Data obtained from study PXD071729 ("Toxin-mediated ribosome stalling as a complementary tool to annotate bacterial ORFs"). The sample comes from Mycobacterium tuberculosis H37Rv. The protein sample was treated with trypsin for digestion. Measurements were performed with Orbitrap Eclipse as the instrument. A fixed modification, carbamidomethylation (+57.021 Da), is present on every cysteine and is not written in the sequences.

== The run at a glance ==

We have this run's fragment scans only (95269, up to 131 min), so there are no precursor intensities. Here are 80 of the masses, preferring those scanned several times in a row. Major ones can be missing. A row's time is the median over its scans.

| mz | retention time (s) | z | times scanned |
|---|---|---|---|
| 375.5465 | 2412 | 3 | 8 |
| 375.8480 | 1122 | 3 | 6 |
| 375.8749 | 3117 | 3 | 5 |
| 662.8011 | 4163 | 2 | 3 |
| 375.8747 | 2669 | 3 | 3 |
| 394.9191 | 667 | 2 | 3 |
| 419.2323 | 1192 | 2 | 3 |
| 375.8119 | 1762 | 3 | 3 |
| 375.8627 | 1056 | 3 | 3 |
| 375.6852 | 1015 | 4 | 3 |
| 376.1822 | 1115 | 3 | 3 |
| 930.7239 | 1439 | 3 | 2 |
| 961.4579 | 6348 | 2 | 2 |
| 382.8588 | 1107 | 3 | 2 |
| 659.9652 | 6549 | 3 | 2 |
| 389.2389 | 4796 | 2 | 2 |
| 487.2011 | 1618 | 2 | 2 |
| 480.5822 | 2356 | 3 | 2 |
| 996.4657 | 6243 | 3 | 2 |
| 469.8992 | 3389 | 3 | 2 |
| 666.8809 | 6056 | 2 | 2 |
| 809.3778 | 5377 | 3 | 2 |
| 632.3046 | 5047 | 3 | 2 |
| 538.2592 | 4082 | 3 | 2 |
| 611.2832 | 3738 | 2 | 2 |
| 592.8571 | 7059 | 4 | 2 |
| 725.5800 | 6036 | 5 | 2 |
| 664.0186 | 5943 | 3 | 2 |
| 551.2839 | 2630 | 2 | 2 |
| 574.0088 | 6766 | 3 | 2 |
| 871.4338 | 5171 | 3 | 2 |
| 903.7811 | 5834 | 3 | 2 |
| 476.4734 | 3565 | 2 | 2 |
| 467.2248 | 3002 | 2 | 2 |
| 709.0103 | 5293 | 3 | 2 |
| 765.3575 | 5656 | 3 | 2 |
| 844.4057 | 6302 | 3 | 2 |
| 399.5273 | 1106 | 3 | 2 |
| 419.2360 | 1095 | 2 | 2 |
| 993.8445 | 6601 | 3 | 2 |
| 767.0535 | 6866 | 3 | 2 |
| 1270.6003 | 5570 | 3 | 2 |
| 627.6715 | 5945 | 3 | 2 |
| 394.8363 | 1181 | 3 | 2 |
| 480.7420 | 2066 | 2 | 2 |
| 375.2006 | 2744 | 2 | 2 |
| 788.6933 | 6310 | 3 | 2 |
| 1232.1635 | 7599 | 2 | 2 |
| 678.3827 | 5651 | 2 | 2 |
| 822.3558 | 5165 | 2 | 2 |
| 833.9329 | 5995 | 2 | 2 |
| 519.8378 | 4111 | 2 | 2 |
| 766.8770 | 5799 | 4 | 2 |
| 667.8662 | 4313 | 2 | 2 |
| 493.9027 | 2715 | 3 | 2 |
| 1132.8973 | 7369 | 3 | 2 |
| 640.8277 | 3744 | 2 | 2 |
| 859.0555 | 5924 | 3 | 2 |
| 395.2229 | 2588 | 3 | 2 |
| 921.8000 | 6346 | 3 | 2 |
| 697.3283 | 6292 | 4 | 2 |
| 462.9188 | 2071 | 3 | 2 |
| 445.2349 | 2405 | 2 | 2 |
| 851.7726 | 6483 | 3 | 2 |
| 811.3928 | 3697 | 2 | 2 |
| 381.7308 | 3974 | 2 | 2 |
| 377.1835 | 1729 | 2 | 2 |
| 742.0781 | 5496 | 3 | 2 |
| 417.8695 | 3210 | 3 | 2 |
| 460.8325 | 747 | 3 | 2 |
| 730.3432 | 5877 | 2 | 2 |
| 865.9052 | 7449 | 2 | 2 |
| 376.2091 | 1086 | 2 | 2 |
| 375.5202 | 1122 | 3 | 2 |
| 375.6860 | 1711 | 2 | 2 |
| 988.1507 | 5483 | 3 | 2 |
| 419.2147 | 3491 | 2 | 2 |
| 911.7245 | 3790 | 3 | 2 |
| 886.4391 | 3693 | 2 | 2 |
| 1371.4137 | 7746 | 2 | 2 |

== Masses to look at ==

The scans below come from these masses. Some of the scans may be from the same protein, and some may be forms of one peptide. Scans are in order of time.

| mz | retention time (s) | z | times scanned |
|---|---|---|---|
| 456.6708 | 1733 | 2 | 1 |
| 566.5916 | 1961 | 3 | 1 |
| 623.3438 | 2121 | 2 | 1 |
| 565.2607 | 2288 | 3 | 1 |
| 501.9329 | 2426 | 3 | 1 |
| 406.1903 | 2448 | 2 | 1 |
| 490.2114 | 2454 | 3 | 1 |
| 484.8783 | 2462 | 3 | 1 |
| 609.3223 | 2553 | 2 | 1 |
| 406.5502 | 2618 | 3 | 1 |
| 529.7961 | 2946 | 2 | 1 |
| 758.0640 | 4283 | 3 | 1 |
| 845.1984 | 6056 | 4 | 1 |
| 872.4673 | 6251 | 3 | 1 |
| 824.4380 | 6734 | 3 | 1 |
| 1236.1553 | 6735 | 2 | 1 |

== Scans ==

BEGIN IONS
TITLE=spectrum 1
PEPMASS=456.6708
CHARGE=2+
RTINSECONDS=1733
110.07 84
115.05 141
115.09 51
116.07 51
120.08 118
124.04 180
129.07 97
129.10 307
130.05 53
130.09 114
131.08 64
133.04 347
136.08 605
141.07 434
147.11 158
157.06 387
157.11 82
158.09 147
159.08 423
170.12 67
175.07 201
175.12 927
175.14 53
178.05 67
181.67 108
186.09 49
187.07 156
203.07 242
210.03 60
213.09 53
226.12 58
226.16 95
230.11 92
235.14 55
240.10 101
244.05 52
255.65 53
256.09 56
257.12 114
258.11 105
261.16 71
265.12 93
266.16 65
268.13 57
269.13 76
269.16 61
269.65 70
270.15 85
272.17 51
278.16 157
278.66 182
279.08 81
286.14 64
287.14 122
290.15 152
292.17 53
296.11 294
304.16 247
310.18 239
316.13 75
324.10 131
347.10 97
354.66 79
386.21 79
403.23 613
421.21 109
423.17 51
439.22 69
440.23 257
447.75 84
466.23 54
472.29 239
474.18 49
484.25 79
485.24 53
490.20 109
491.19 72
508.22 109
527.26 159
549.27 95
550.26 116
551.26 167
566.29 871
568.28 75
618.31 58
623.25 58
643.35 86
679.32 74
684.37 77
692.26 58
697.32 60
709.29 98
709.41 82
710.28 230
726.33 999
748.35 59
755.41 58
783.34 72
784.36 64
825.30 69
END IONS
Identified fragments:
m/z 175.12: y1
m/z 203.07: b2
m/z 710.28: y5
m/z 175.07: a2
m/z 290.15: y2
m/z 158.09: y1-NH3
m/z 508.22: y3
m/z 490.20: y3-H2O
m/z 157.11: y1-H2O
m/z 491.19: y3-NH3
m/z 825.30: y6
m/z 692.26: y5-H2O
m/z 623.25: y4
Sequences that fit: {"SDSDW[+31.9898]DR": "good"}
Source protein: Chaperonin GroEL 1 (groEL1, P9WPE9)

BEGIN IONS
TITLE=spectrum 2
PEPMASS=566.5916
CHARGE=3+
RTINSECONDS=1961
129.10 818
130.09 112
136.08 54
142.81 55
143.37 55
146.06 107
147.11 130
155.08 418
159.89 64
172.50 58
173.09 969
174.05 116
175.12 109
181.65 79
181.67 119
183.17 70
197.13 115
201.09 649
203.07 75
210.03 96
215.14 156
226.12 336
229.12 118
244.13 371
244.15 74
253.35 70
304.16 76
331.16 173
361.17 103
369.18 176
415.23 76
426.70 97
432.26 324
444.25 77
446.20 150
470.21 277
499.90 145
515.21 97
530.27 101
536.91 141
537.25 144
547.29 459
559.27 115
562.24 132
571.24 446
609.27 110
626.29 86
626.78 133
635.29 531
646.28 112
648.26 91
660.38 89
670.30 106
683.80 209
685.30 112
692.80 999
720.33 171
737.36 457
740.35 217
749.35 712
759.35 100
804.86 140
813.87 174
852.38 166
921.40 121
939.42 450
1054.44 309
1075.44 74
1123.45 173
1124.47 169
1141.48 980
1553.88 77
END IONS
Identified fragments:
m/z 692.80: y11²⁺
m/z 1141.48: y9
m/z 173.09: a2
m/z 129.10: y1-H2O
m/z 749.35: y12²⁺
m/z 201.09: b2
m/z 635.29: y10²⁺
m/z 547.29: y4
m/z 737.36: y5
m/z 939.42: y7
m/z 571.24: y9²⁺
m/z 244.13: DK internal
m/z 432.26: y3
m/z 1054.44: y8
m/z 470.21: y7²⁺
m/z 740.35: y12-H2O²⁺
m/z 683.80: y11-H2O²⁺
m/z 369.18: y5²⁺
m/z 813.87: y13²⁺
m/z 331.16: DKS internal
m/z 720.33: y5-NH3
m/z 852.38: y6
m/z 499.90: y12³⁺
m/z 804.86: y13-H2O²⁺
m/z 626.78: y10-NH3²⁺
m/z 562.24: y9-H2O²⁺
m/z 147.11: y1
m/z 921.40: y7-H2O
m/z 229.12: ID internal
m/z 130.09: y1-NH3
m/z 759.35: b7
m/z 426.70: y6²⁺
m/z 626.29: y10-H2O²⁺
m/z 444.25: IDKS internal
m/z 415.23: y3-NH3
m/z 203.07: SD internal
Sequences that fit: {"AEIDKSDSDW[+3.9949]DREK": "good"}
Source protein: Chaperonin GroEL 1 (groEL1, P9WPE9)

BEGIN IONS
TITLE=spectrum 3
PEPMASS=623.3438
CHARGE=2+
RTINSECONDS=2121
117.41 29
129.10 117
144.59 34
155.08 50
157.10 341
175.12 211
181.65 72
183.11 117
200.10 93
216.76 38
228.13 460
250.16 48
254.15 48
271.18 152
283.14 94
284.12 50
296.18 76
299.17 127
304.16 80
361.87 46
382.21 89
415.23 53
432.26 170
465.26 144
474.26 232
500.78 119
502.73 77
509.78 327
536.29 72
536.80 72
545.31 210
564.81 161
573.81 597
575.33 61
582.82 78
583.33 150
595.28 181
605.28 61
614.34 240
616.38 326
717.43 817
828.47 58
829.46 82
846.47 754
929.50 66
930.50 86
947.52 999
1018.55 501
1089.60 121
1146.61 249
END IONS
Identified fragments:
m/z 947.52: y8
m/z 717.43: y6
m/z 846.47: y7
m/z 573.81: y11²⁺
m/z 1018.55: y9
m/z 228.13: b3
m/z 157.10: b2
m/z 509.78: y9²⁺
m/z 616.38: y5
m/z 1146.61: y11
m/z 614.34: precursor-H2O²⁺
m/z 474.26: y8²⁺
m/z 175.12: y1
m/z 545.31: y10²⁺
m/z 432.26: y3
m/z 564.81: y11-H2O²⁺
m/z 271.18: a4
m/z 465.26: y8-H2O²⁺
m/z 299.17: b4
m/z 1089.60: y10
m/z 500.78: y9-H2O²⁺
m/z 129.10: a2
m/z 200.10: GAA internal
m/z 382.21: b5-H2O
m/z 930.50: y8-NH3
m/z 304.16: y2
m/z 536.29: b11²⁺
m/z 929.50: y8-H2O
m/z 828.47: y7-H2O
m/z 415.23: y3-NH3
Sequences that fit: {"VGAATETALKER": "firm"}
Source protein: Chaperonin GroEL 1 (groEL1, P9WPE9)

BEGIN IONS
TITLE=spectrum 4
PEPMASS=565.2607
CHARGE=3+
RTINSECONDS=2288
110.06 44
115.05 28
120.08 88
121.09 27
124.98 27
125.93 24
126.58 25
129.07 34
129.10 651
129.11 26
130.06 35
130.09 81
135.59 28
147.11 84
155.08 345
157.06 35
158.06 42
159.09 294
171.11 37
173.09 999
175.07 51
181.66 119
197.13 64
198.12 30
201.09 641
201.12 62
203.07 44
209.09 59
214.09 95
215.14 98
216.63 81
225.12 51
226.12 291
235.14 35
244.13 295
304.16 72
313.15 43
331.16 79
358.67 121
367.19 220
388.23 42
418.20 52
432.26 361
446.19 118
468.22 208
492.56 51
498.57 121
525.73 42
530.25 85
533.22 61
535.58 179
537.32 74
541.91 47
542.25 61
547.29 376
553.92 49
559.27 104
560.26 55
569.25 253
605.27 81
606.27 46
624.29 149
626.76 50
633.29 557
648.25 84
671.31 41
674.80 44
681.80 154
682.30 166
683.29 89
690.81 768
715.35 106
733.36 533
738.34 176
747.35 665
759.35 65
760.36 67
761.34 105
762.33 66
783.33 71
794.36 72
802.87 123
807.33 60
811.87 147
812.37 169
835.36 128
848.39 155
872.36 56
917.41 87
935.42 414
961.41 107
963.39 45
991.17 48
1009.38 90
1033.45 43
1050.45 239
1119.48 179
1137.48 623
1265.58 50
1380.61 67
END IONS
Compared with scan 2, this peptide measures about 3.99 Da lighter. The peaks in common include scan 2's b2, b7, y1, y3 and y4. Moved by the same mass, divided by the ion's charge: that scan's y5 to 733.36, y5²⁺ to 367.19, y6 to 848.39, y7 to 935.42, y7²⁺ to 468.22.
Identified fragments:
m/z 173.09: a2
m/z 690.81: y11²⁺
m/z 747.35: y12²⁺
m/z 129.10: y1-H2O
m/z 201.09: b2
m/z 1137.48: y9
m/z 633.29: y10²⁺
m/z 733.36: y5
m/z 935.42: y7
m/z 547.29: y4
m/z 432.26: y3
m/z 244.13: DK internal
m/z 159.09: imm. W
m/z 569.25: y9²⁺
m/z 1050.45: y8
m/z 367.19: y5²⁺
m/z 468.22: y7²⁺
m/z 1119.48: y9-H2O
m/z 738.34: y12-H2O²⁺
m/z 812.37: y13²⁺ M+1
m/z 682.30: y11-H2O²⁺ M+1
m/z 848.39: y6
m/z 681.80: y11-H2O²⁺
m/z 624.29: y10-H2O²⁺
m/z 811.87: y13²⁺
m/z 802.87: y13-H2O²⁺
m/z 498.57: y12³⁺
m/z 358.67: y5-NH3²⁺
m/z 446.19: DKSD internal
m/z 961.41: b9
m/z 715.35: y5-H2O
m/z 917.41: y7-H2O
m/z 530.25: y4-NH3
m/z 147.11: y1
m/z 216.63: y3²⁺
m/z 130.09: y1-NH3
m/z 331.16: DKS internal
m/z 1380.61: y11
m/z 759.35: b7
m/z 175.07: SD-CO internal
m/z 1265.58: y10
m/z 203.07: SD internal
m/z 313.15: DKS-H2O internal
m/z 525.73: y8²⁺
m/z 129.11: imm. R
Sequences that fit: {"AEIDKSDSDWDREK": "firm"}
Source protein: Chaperonin GroEL 1 (groEL1, P9WPE9)

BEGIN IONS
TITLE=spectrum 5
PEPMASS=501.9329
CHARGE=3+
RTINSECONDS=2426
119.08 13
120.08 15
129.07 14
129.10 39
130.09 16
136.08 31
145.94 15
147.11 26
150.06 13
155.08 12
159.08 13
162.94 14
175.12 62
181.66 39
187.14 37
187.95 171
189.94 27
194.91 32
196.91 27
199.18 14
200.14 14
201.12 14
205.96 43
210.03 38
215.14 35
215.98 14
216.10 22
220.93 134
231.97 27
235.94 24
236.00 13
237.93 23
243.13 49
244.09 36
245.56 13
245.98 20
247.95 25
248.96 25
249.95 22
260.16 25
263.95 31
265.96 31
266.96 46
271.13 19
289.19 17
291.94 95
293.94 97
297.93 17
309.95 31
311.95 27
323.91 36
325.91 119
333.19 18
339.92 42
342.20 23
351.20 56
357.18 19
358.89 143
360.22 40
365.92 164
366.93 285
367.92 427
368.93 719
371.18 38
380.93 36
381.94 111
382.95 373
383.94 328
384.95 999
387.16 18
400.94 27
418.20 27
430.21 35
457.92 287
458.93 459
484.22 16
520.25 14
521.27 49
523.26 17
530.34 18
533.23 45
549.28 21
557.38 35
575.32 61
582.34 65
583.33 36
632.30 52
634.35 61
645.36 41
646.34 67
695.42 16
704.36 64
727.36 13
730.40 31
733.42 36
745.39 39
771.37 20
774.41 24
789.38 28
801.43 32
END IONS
Identified fragments:
m/z 645.36: y7
m/z 360.22: y4
m/z 129.10: y1-H2O
m/z 147.11: y1
m/z 774.41: y8
m/z 530.34: y6
m/z 289.19: y3
m/z 130.09: y1-NH3
m/z 201.12: y2-NH3
m/z 200.14: y2-H2O
Sequences that fit: {"ERKESVEDAVAAAK isolated at M+1": "tentative"}
Source protein: Chaperonin GroEL 1 (groEL1, P9WPE9), if the peptide is right

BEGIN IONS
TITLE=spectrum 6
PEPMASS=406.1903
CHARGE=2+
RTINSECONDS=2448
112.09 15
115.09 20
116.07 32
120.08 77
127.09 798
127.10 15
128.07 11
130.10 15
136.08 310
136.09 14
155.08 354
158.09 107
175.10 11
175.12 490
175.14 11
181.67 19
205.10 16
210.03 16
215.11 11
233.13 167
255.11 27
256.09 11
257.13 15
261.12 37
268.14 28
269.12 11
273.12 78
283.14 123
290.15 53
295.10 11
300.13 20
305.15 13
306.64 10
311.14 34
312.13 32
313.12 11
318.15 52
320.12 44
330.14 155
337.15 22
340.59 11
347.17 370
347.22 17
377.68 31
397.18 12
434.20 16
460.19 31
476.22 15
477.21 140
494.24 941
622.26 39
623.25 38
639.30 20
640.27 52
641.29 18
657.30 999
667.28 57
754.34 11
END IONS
Identified fragments:
m/z 657.30: y5
m/z 494.24: y4
m/z 127.09: a2
m/z 175.12: y1
m/z 347.17: y3
m/z 155.08: b2
m/z 136.08: imm. Y
m/z 233.13: PY-CO internal
m/z 330.14: y3-NH3
m/z 477.21: y4-NH3
m/z 283.14: YF-CO internal
m/z 158.09: y1-NH3
m/z 273.12: y2-NH3
m/z 120.08: imm. F
m/z 290.15: y2
m/z 640.27: y5-NH3
m/z 318.15: b3
m/z 320.12: FGD internal
m/z 261.12: PY internal
m/z 311.14: YF internal
m/z 377.68: y6²⁺
m/z 639.30: y5-H2O
m/z 300.13: b3-H2O
m/z 205.10: FG internal
m/z 476.22: y4-H2O
m/z 112.09: imm. R-NH3
m/z 397.18: precursor-H2O²⁺
Sequences that fit: {"GPYFGDR": "firm"}
Source protein: Chaperonin GroEL 1 (groEL1, P9WPE9)

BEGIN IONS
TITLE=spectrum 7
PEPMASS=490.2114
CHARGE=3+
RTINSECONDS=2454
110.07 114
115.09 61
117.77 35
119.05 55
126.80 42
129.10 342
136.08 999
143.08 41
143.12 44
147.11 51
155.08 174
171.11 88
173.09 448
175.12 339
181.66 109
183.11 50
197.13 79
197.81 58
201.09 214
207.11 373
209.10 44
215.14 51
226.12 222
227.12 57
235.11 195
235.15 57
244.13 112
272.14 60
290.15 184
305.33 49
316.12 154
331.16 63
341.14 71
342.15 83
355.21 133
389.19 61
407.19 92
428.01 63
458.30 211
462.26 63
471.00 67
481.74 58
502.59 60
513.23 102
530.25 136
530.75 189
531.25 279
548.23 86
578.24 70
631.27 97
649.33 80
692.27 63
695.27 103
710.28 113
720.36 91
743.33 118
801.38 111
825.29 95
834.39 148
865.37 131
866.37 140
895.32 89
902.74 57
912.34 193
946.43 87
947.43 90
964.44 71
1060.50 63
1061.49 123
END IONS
Relative to scan 1, this peptide measures about 556.29 Da heavier. Shared peaks include that scan's y1, y2, y5 and y6.
Identified fragments:
m/z 173.09: a2
m/z 175.12: y1
m/z 201.09: b2
m/z 912.34: y7
m/z 290.15: y2
m/z 710.28: y5
m/z 825.29: y6
m/z 895.32: y7-NH3
m/z 578.24: y9²⁺
m/z 331.16: DKS internal
m/z 692.27: y5-H2O
m/z 272.14: y2-H2O
Sequences that fit: {"AEIDKSDSDW[+31.9898]DR": "good"}
Source protein: Chaperonin GroEL 1 (groEL1, P9WPE9)

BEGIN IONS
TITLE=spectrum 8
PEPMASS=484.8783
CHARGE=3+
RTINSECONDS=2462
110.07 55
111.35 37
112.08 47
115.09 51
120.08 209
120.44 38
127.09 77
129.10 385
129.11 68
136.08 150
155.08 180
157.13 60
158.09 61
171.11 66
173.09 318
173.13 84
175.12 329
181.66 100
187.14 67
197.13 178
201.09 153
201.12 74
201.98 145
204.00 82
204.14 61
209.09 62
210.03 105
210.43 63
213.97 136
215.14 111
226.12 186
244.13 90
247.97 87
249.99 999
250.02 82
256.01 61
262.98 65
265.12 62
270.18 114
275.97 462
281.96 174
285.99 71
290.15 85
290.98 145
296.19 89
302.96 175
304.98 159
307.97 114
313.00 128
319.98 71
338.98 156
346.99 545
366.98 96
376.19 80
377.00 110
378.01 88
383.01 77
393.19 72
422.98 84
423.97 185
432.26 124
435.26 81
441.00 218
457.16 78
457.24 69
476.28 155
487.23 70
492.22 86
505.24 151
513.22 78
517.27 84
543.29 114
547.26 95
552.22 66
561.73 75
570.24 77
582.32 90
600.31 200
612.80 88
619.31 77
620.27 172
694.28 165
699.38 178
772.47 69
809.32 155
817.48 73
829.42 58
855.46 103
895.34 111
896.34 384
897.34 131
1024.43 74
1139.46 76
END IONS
Compared with scan 7, the neutral mass is about 16.00 Da lighter. The peaks in common include that scan's b2, y1 and y2. Shifted by that mass, divided by the ion's charge: that scan's y5 to 694.28, y7 to 896.34, y9²⁺ to 570.24.
Identified fragments:
m/z 896.34: y7
m/z 175.12: y1
m/z 173.09: a2
m/z 694.28: y5
m/z 809.32: y6
m/z 201.09: b2
m/z 492.22: y3
m/z 290.15: y2
m/z 570.24: y9²⁺
m/z 1139.46: y9
m/z 1024.43: y8
m/z 129.11: imm. R
m/z 158.09: y1-NH3
Sequences that fit: {"AEIDKSDSDW[+15.9949]DR": "good"}
Source protein: Chaperonin GroEL 1 (groEL1, P9WPE9)

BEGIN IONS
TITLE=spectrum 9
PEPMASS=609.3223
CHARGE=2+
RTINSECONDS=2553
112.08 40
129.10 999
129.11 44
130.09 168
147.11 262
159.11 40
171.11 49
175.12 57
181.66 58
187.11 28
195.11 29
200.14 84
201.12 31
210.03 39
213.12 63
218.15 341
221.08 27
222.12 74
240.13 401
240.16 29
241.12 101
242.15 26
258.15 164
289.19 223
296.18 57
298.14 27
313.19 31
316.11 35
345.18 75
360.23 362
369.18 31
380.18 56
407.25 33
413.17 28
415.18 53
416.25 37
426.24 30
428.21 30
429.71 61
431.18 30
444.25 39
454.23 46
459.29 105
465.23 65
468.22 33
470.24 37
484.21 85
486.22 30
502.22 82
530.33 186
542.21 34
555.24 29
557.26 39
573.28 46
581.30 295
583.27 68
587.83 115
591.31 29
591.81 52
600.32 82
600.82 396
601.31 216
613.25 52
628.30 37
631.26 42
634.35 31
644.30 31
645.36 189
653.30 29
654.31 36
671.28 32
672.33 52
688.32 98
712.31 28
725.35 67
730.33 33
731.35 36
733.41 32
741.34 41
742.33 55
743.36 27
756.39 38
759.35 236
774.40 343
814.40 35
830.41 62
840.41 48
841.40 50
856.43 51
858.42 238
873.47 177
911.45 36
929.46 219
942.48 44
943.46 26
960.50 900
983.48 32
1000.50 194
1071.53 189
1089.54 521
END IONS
Identified fragments:
m/z 129.10: y1-H2O
m/z 960.50: y10
m/z 1089.54: y11
m/z 240.13: b2-H2O
m/z 360.23: y4
m/z 774.40: y8
m/z 218.15: y2
m/z 147.11: y1
m/z 858.42: b8
m/z 759.35: b7
m/z 289.19: y3
m/z 929.46: b9
m/z 1000.50: b10
m/z 1071.53: b11
m/z 645.36: y7
m/z 530.33: y6
m/z 873.47: y9
m/z 130.09: y1-NH3
m/z 258.15: b2
m/z 459.29: y5
m/z 241.12: b2-NH3
m/z 688.32: b6
m/z 200.14: y2-H2O
m/z 600.32: precursor-H2O²⁺
m/z 345.18: b3
m/z 465.23: b9²⁺
m/z 429.71: b8²⁺
m/z 380.18: b7²⁺
m/z 742.33: b7-NH3
m/z 415.18: VEDA internal
m/z 841.40: b8-NH3
m/z 171.11: AV internal
m/z 840.41: b8-H2O
m/z 573.28: b5
m/z 741.34: b7-H2O
m/z 159.11: SV-CO internal
m/z 444.25: b4
m/z 756.39: y8-H2O
m/z 416.25: a4
m/z 911.45: b9-H2O
m/z 316.11: EDA internal
m/z 983.48: b10-NH3
m/z 201.12: y2-NH3
m/z 313.19: AVAA internal
m/z 431.18: SVED internal
m/z 426.24: b4-H2O
m/z 187.11: SV internal
m/z 242.15: AVA internal
Sequences that fit: {"KESVEDAVAAAK": "firm"}
Source protein: Chaperonin GroEL 1 (groEL1, P9WPE9)

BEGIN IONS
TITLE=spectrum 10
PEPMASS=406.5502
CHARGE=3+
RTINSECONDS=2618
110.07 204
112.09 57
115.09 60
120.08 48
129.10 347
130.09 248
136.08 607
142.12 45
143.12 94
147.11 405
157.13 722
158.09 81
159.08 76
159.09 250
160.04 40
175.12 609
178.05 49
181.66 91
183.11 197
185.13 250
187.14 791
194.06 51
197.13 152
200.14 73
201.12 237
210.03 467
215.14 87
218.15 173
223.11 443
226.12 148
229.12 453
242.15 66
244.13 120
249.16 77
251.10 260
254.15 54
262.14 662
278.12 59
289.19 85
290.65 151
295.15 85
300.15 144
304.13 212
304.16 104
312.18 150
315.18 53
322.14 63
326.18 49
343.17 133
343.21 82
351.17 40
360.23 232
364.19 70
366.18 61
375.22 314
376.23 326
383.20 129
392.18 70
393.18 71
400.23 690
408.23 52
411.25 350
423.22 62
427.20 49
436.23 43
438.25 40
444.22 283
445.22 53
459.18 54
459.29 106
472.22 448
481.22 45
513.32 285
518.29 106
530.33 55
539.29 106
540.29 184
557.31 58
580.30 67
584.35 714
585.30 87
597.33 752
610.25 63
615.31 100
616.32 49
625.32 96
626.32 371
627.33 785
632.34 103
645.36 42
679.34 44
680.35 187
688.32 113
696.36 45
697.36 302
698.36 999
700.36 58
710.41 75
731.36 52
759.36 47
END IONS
Same neutral mass as scan 9, in a different charge state. The peaks in common include that scan's b7, y1, y2, y3, y4, y5, y6 and y7.
Identified fragments:
m/z 147.11: y1
m/z 129.10: y1-H2O
m/z 130.09: y1-NH3
m/z 201.12: y2-NH3
m/z 360.23: y4
m/z 218.15: y2
m/z 688.32: b6
m/z 459.29: y5
m/z 289.19: y3
m/z 200.14: y2-H2O
m/z 530.33: y6
m/z 731.36: a7
m/z 759.36: b7
m/z 645.36: y7
Sequences that fit: {"KESVEDAVAAAK": "good"}
Source protein: Chaperonin GroEL 1 (groEL1, P9WPE9)

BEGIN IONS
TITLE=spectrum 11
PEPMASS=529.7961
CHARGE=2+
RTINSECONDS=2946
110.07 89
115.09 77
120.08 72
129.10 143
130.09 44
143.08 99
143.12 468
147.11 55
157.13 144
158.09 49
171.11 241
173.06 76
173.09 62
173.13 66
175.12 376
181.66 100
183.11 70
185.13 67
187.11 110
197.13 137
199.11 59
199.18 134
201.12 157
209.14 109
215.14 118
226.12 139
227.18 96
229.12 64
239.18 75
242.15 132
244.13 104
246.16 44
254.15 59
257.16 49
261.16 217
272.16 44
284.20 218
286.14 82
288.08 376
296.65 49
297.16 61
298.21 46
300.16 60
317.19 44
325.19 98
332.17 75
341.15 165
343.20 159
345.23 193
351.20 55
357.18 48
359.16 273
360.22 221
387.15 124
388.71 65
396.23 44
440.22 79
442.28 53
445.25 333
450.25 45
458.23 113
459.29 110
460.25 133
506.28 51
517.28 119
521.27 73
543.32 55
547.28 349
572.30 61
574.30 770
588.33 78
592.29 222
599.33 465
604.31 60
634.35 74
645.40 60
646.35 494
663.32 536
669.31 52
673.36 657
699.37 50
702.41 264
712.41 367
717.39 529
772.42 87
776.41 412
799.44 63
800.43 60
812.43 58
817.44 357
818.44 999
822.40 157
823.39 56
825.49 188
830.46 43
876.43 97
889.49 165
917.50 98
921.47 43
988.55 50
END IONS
Identified fragments:
m/z 817.44: y8
m/z 702.41: y7
m/z 360.22: y3
m/z 261.16: y2
m/z 343.20: y3-NH3
m/z 129.10: y1-H2O
m/z 242.15: b3
m/z 459.29: y4
m/z 244.13: y2-NH3
m/z 799.44: y8-H2O
m/z 645.40: y6
m/z 147.11: y1
m/z 699.37: b8
m/z 357.18: b4
m/z 130.09: y1-NH3
Sequences that fit: {"AGLDGSVVVNK": "good"}
Source protein: Chaperonin GroEL 1 (groEL1, P9WPE9)

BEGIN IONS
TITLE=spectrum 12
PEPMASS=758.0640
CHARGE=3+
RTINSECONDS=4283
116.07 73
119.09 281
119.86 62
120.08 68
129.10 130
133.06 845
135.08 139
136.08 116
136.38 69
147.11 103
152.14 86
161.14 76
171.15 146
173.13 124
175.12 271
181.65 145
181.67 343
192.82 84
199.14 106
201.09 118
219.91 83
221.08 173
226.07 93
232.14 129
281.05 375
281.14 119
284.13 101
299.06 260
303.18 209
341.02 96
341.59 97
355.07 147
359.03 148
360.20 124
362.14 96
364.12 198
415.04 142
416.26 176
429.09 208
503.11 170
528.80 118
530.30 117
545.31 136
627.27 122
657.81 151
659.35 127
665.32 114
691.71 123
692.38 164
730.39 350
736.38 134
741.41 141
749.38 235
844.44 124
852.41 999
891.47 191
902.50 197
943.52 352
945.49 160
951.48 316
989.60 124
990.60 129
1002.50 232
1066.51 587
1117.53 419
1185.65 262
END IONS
Identified fragments:
m/z 1117.53: y12
m/z 943.52: b9
m/z 730.39: y7
m/z 175.12: y1
m/z 1002.50: y11
m/z 945.49: y10
m/z 171.15: a2
m/z 659.35: y6
m/z 844.44: b8
m/z 360.20: y3
m/z 528.80: b10²⁺
m/z 530.30: y5
m/z 199.14: b2
Sequences that fit: {"VVVSKDDTVIVDGGGTAEAVANR": "firm"}
Source protein: Chaperonin GroEL 1 (groEL1, P9WPE9)

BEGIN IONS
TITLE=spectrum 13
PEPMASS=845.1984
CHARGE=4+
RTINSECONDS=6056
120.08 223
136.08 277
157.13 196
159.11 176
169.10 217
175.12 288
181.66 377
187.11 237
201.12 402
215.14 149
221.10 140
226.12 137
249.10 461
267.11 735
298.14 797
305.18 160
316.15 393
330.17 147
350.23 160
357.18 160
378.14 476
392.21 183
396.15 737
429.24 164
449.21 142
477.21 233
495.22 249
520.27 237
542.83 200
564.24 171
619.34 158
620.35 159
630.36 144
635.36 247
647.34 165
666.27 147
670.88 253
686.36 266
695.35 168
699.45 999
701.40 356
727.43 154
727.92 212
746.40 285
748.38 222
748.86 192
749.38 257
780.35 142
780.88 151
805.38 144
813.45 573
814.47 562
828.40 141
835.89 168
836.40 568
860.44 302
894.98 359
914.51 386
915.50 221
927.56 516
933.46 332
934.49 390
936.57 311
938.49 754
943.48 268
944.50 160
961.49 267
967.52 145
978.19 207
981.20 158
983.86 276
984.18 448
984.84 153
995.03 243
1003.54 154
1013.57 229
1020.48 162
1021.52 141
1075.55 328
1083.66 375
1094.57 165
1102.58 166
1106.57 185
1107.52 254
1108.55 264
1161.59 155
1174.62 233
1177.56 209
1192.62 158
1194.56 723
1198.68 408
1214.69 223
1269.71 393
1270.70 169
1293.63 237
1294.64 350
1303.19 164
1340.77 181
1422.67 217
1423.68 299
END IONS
Identified fragments:
m/z 699.45: y6
m/z 298.14: b3-H2O
m/z 938.49: y18²⁺
m/z 813.45: y16²⁺
m/z 814.47: y7
m/z 927.56: y8
m/z 1198.68: y11
m/z 316.15: b3
m/z 1269.71: y12
m/z 1083.66: y10
m/z 894.98: y17²⁺
m/z 1075.55: b11
m/z 175.12: y1
m/z 136.08: imm. Y
m/z 983.86: y29³⁺
m/z 943.48: b10-H2O
m/z 686.36: b14-H2O²⁺
m/z 670.88: y13²⁺
m/z 635.36: y12²⁺
m/z 995.03: y19²⁺
m/z 187.11: b2
m/z 1174.62: b12
m/z 169.10: b2-H2O
m/z 727.92: y14²⁺ M+1
m/z 1340.77: y13
m/z 159.11: a2
m/z 695.35: b14²⁺
m/z 1102.58: y21²⁺
m/z 429.24: b4
m/z 350.23: y6²⁺
m/z 357.18: GDLA internal
m/z 727.43: y14²⁺
m/z 330.17: SEL internal
m/z 226.12: PAG internal
Sequences that fit: {"VSELPAGHGLNVNTLSYGDLAADGVIDPVKVTR": "firm"}
Source protein: Chaperonin GroEL 1 (groEL1, P9WPE9)

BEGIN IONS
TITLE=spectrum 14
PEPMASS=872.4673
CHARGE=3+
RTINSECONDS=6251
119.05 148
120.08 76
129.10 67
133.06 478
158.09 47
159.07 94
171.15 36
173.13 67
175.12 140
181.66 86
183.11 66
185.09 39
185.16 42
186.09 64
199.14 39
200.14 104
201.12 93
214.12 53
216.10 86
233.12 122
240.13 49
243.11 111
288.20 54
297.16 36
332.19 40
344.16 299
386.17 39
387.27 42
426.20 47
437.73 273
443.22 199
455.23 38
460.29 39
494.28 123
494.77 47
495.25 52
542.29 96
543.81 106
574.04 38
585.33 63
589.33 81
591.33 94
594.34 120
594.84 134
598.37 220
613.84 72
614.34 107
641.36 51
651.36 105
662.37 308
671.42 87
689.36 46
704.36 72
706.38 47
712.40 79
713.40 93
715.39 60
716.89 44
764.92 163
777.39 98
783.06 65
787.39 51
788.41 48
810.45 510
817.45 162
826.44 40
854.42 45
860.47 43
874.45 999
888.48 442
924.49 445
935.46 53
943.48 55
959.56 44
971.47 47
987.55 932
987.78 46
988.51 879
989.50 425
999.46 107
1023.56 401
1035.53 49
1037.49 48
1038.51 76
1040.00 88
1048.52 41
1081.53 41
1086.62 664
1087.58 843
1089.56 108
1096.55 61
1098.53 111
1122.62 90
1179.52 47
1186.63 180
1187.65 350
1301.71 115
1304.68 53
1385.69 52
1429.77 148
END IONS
Identified fragments:
m/z 874.45: y8
m/z 987.55: b9
m/z 1086.62: b10
m/z 810.45: y8-CH4SO
m/z 924.49: y9-CH4SO
m/z 888.48: b8
m/z 1023.56: y10-CH4SO
m/z 1187.65: b11
m/z 662.37: y6
m/z 344.16: TGGQ internal
m/z 437.73: y8²⁺
m/z 598.37: y6-CH4SO
m/z 1186.63: y11
m/z 764.92: b15²⁺
m/z 817.45: b7
m/z 1429.77: b14
m/z 175.12: y1
m/z 594.84: b11²⁺ M+1
m/z 494.28: b9²⁺
m/z 594.34: b11²⁺
m/z 1301.71: b13
m/z 243.11: GGQ internal
m/z 614.34: b12-NH3²⁺
m/z 543.81: b10²⁺
m/z 651.36: b13²⁺
m/z 200.14: b2
m/z 777.39: y7
m/z 591.33: y5
m/z 159.07: TG internal
m/z 713.40: y7-CH4SO
m/z 201.12: VT internal
m/z 216.10: TGG internal
m/z 589.33: b5
m/z 120.08: imm. F
m/z 704.36: b6
m/z 613.84: b12-H2O²⁺
m/z 173.13: VT-CO internal
m/z 183.11: b2-NH3
m/z 186.09: GQ internal
m/z 585.33: b11-H2O²⁺
m/z 715.39: b14²⁺
m/z 288.20: y2
m/z 214.12: VN internal
m/z 706.38: b14-H2O²⁺
m/z 426.20: VNPD internal
m/z 971.47: y9-NH3
m/z 158.09: y1-NH3
m/z 959.56: a9
m/z 387.27: y3
m/z 332.19: AFL internal
m/z 460.29: b4
m/z 199.14: VV internal
m/z 171.15: VV-CO internal
Sequences that fit: {"KAFLEDLAVVTGGQVVNPDAGM[+15.9949]VLR": "firm"}
Source protein: Chaperonin GroEL 1 (groEL1, P9WPE9)

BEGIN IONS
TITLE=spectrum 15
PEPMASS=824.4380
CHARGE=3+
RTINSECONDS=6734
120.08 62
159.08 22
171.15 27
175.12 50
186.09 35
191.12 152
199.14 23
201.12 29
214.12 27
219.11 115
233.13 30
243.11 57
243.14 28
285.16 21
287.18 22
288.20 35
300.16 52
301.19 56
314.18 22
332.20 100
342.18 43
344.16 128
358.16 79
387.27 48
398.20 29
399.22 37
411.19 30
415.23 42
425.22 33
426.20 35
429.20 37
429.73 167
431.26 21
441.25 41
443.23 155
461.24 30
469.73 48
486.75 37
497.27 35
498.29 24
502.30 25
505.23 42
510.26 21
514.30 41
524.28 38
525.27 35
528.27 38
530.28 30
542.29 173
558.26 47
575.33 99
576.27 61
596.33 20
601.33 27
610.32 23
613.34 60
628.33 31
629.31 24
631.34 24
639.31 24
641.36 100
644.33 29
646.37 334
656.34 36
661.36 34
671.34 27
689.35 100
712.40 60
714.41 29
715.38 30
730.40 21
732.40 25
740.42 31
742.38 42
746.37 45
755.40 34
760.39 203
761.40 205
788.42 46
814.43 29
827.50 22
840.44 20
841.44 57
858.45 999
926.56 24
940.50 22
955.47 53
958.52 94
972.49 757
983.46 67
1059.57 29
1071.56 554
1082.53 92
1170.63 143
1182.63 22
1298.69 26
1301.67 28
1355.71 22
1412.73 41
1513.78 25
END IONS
Relative to scan 14, this peptide measures about 144.09 Da lighter. Shared peaks include that scan's y1, y2 and y3.
Identified fragments:
m/z 858.45: y8
m/z 972.49: y9
m/z 1071.56: y10
m/z 646.37: y6
m/z 761.40: y7
m/z 760.39: b7
m/z 429.73: y8²⁺
m/z 443.23: b4-H2O
m/z 191.12: a2
m/z 1170.63: y11
m/z 344.16: TGGQ internal
m/z 219.11: b2
m/z 332.20: b3
m/z 689.35: b6
m/z 575.33: y5
m/z 958.52: b9
m/z 358.16: LED internal
m/z 120.08: imm. F
m/z 576.27: b5
m/z 841.44: b8-H2O
m/z 243.11: GGQ internal
m/z 955.47: y9-NH3
m/z 300.16: DLA internal
m/z 175.12: y1
m/z 387.27: y3
m/z 558.26: b5-H2O
m/z 342.18: GGQV internal
m/z 742.38: b7-H2O
m/z 505.23: FLED internal
m/z 441.25: QVVN internal
m/z 1412.73: y14
m/z 486.75: y9²⁺
m/z 429.20: EDLA internal
m/z 399.22: DLAV internal
m/z 186.09: GQ internal
m/z 288.20: y2
m/z 661.36: a6
m/z 461.24: b4
m/z 201.12: VT internal
m/z 1059.57: b10
m/z 1301.67: b13
m/z 243.14: LE internal
m/z 171.15: VV-CO internal
m/z 671.34: b6-H2O
m/z 214.12: VN internal
m/z 1298.69: y12
m/z 732.40: a7
m/z 1513.78: y15
m/z 199.14: VV internal
m/z 314.18: b3-H2O
m/z 1355.71: y13
m/z 159.08: TG internal
m/z 285.16: GQV internal
m/z 840.44: y8-H2O
Sequences that fit: {"AFLEDLAVVTGGQVVNPDAGMVLR": "firm"}
Source protein: Chaperonin GroEL 1 (groEL1, P9WPE9)

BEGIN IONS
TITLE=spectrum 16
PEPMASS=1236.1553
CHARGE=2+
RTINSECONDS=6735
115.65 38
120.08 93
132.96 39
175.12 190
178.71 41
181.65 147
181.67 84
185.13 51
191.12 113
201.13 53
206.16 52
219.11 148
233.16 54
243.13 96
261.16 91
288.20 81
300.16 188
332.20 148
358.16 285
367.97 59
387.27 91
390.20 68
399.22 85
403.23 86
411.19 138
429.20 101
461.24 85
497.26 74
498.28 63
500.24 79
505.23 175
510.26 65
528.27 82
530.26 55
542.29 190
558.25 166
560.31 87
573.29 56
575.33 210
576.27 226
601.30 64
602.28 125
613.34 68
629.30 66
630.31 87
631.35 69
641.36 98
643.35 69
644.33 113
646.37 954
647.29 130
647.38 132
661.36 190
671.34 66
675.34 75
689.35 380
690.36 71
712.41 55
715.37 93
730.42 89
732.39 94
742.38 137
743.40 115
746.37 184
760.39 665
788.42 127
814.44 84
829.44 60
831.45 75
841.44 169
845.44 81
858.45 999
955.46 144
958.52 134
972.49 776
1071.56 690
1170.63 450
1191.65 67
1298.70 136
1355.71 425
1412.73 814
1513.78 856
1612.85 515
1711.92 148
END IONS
The same neutral mass as scan 15, in a different charge state and at about the same time. Recurring here: that scan's y8, y9, y10, y11, y12, y13, y14 and y15.
Identified fragments:
m/z 858.45: y8
m/z 646.37: y6
m/z 1513.78: y15
m/z 1412.73: y14
m/z 972.49: y9
m/z 1071.56: y10
m/z 760.39: b7
m/z 1612.85: y16
m/z 1170.63: y11
m/z 1355.71: y13
m/z 689.35: b6
m/z 358.16: LED internal
m/z 576.27: b5
m/z 575.33: y5
m/z 661.36: a6
m/z 175.12: y1
m/z 300.16: DLA internal
m/z 505.23: FLED internal
m/z 841.44: b8-H2O
m/z 558.25: b5-H2O
m/z 219.11: b2
m/z 332.20: b3
m/z 1711.92: y17
m/z 955.46: y9-NH3
m/z 742.38: b7-H2O
m/z 1298.70: y12
m/z 958.52: b9
m/z 743.40: y7-H2O
m/z 191.12: a2
m/z 429.20: EDLA internal
m/z 243.13: LE internal
m/z 732.39: a7
m/z 120.08: imm. F
m/z 261.16: FL internal
m/z 387.27: y3
m/z 461.24: b4
m/z 399.22: DLAV internal
m/z 288.20: y2
m/z 390.20: FLE internal
m/z 671.34: b6-H2O
m/z 233.16: FL-CO internal
m/z 201.13: VT internal
m/z 185.13: LA internal
Sequences that fit: {"AFLEDLAVVTGGQVVNPDAGMVLR": "firm"}
Source protein: Chaperonin GroEL 1 (groEL1, P9WPE9)

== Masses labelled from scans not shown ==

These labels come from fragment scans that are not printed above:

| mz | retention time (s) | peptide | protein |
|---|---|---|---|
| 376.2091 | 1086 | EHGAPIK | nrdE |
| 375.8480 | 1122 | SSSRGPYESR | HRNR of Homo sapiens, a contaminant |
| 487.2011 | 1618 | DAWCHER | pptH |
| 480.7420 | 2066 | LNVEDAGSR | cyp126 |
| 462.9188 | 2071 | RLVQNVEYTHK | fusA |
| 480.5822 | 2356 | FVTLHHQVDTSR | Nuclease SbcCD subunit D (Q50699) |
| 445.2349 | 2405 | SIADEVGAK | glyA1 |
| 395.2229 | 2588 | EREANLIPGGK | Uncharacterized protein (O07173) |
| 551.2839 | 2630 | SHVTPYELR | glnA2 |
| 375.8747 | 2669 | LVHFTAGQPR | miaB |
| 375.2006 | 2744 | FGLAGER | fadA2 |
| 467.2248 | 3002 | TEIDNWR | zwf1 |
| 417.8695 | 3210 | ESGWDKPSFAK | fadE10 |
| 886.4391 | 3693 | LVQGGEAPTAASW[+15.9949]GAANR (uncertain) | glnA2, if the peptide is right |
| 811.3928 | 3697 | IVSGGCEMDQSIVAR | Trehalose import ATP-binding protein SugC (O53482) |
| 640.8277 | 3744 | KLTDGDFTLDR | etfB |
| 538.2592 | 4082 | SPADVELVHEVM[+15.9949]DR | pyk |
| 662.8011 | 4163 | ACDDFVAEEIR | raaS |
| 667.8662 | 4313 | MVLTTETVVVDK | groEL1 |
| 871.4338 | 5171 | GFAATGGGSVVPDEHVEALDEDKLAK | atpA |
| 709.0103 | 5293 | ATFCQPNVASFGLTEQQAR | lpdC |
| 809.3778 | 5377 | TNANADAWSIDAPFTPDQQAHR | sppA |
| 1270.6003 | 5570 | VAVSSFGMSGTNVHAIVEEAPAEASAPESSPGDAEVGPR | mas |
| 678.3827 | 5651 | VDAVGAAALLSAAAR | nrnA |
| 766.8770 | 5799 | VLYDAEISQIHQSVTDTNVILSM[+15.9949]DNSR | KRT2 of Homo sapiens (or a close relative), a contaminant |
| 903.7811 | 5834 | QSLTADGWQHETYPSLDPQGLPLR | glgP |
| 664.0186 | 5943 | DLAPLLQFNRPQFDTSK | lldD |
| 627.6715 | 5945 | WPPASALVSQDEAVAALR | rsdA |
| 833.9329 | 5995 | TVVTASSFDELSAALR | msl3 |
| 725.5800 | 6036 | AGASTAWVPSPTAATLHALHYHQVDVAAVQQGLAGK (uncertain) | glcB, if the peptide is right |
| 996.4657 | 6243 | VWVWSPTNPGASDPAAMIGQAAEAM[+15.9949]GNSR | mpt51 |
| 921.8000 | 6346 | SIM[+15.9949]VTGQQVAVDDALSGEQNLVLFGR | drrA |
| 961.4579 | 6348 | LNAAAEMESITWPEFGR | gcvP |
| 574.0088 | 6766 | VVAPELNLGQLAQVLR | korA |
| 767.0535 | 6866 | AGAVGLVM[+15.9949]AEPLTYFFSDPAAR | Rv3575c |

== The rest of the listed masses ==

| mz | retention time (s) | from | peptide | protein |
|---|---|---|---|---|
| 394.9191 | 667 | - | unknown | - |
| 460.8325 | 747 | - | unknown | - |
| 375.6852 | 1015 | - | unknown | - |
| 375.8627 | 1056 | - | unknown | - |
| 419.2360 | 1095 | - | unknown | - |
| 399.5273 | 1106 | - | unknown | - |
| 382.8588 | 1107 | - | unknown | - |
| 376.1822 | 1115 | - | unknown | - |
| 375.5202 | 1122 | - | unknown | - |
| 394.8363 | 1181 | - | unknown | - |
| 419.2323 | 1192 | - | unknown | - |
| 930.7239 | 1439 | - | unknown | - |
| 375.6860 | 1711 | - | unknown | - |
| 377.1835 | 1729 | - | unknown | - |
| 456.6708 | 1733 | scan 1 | SDSDW[+31.9898]DR | groEL1 |
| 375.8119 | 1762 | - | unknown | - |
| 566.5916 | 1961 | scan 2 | AEIDKSDSDW[+3.9949]DREK | groEL1 |
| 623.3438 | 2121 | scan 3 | VGAATETALKER | groEL1 |
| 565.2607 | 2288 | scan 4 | AEIDKSDSDWDREK | groEL1 |
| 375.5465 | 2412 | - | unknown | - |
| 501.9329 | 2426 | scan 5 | ERKESVEDAVAAAK isolated at M+1 (only a guess) | groEL1, if the peptide is right |
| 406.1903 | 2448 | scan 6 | GPYFGDR | groEL1 |
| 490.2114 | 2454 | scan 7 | AEIDKSDSDW[+31.9898]DR | groEL1 |
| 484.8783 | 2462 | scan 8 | AEIDKSDSDW[+15.9949]DR | groEL1 |
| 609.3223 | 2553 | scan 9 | KESVEDAVAAAK | groEL1 |
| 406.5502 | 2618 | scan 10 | KESVEDAVAAAK | groEL1 |
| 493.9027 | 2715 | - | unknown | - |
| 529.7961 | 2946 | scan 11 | AGLDGSVVVNK | groEL1 |
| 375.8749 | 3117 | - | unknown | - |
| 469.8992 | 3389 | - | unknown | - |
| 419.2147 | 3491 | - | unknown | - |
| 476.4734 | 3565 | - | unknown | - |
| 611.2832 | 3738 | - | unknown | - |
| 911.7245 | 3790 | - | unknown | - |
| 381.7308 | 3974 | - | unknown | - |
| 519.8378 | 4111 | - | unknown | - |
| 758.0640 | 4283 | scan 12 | VVVSKDDTVIVDGGGTAEAVANR | groEL1 |
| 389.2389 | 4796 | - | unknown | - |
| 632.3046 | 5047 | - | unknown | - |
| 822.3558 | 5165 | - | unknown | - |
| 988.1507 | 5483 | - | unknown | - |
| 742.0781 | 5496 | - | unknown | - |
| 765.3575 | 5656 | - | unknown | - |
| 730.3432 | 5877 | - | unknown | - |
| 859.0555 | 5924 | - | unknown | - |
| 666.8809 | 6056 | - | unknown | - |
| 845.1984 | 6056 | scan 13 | VSELPAGHGLNVNTLSYGDLAADGVIDPVKVTR | groEL1 |
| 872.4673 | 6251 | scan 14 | KAFLEDLAVVTGGQVVNPDAGM[+15.9949]VLR | groEL1 |
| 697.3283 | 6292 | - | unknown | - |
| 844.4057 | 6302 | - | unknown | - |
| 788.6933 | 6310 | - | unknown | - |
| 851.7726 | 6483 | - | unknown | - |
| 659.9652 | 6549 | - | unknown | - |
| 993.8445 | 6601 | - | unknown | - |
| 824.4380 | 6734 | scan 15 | AFLEDLAVVTGGQVVNPDAGMVLR | groEL1 |
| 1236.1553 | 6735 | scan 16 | AFLEDLAVVTGGQVVNPDAGMVLR | groEL1 |
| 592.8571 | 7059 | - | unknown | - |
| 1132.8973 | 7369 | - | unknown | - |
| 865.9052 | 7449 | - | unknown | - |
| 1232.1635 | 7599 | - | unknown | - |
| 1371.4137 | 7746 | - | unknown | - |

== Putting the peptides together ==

- Scans 1, 2, 3, 4, 6, 7, 8, 9, 10, 11, 12, 13, 14, 15 and 16: 11 peptides of Chaperonin GroEL 1 (groEL1, P9WPE9). These scans cover residues 276-282, 284-308, 321-343, 349-362, 379-402 and 458-501 of its 539 residues. Scan 5 may belong here too.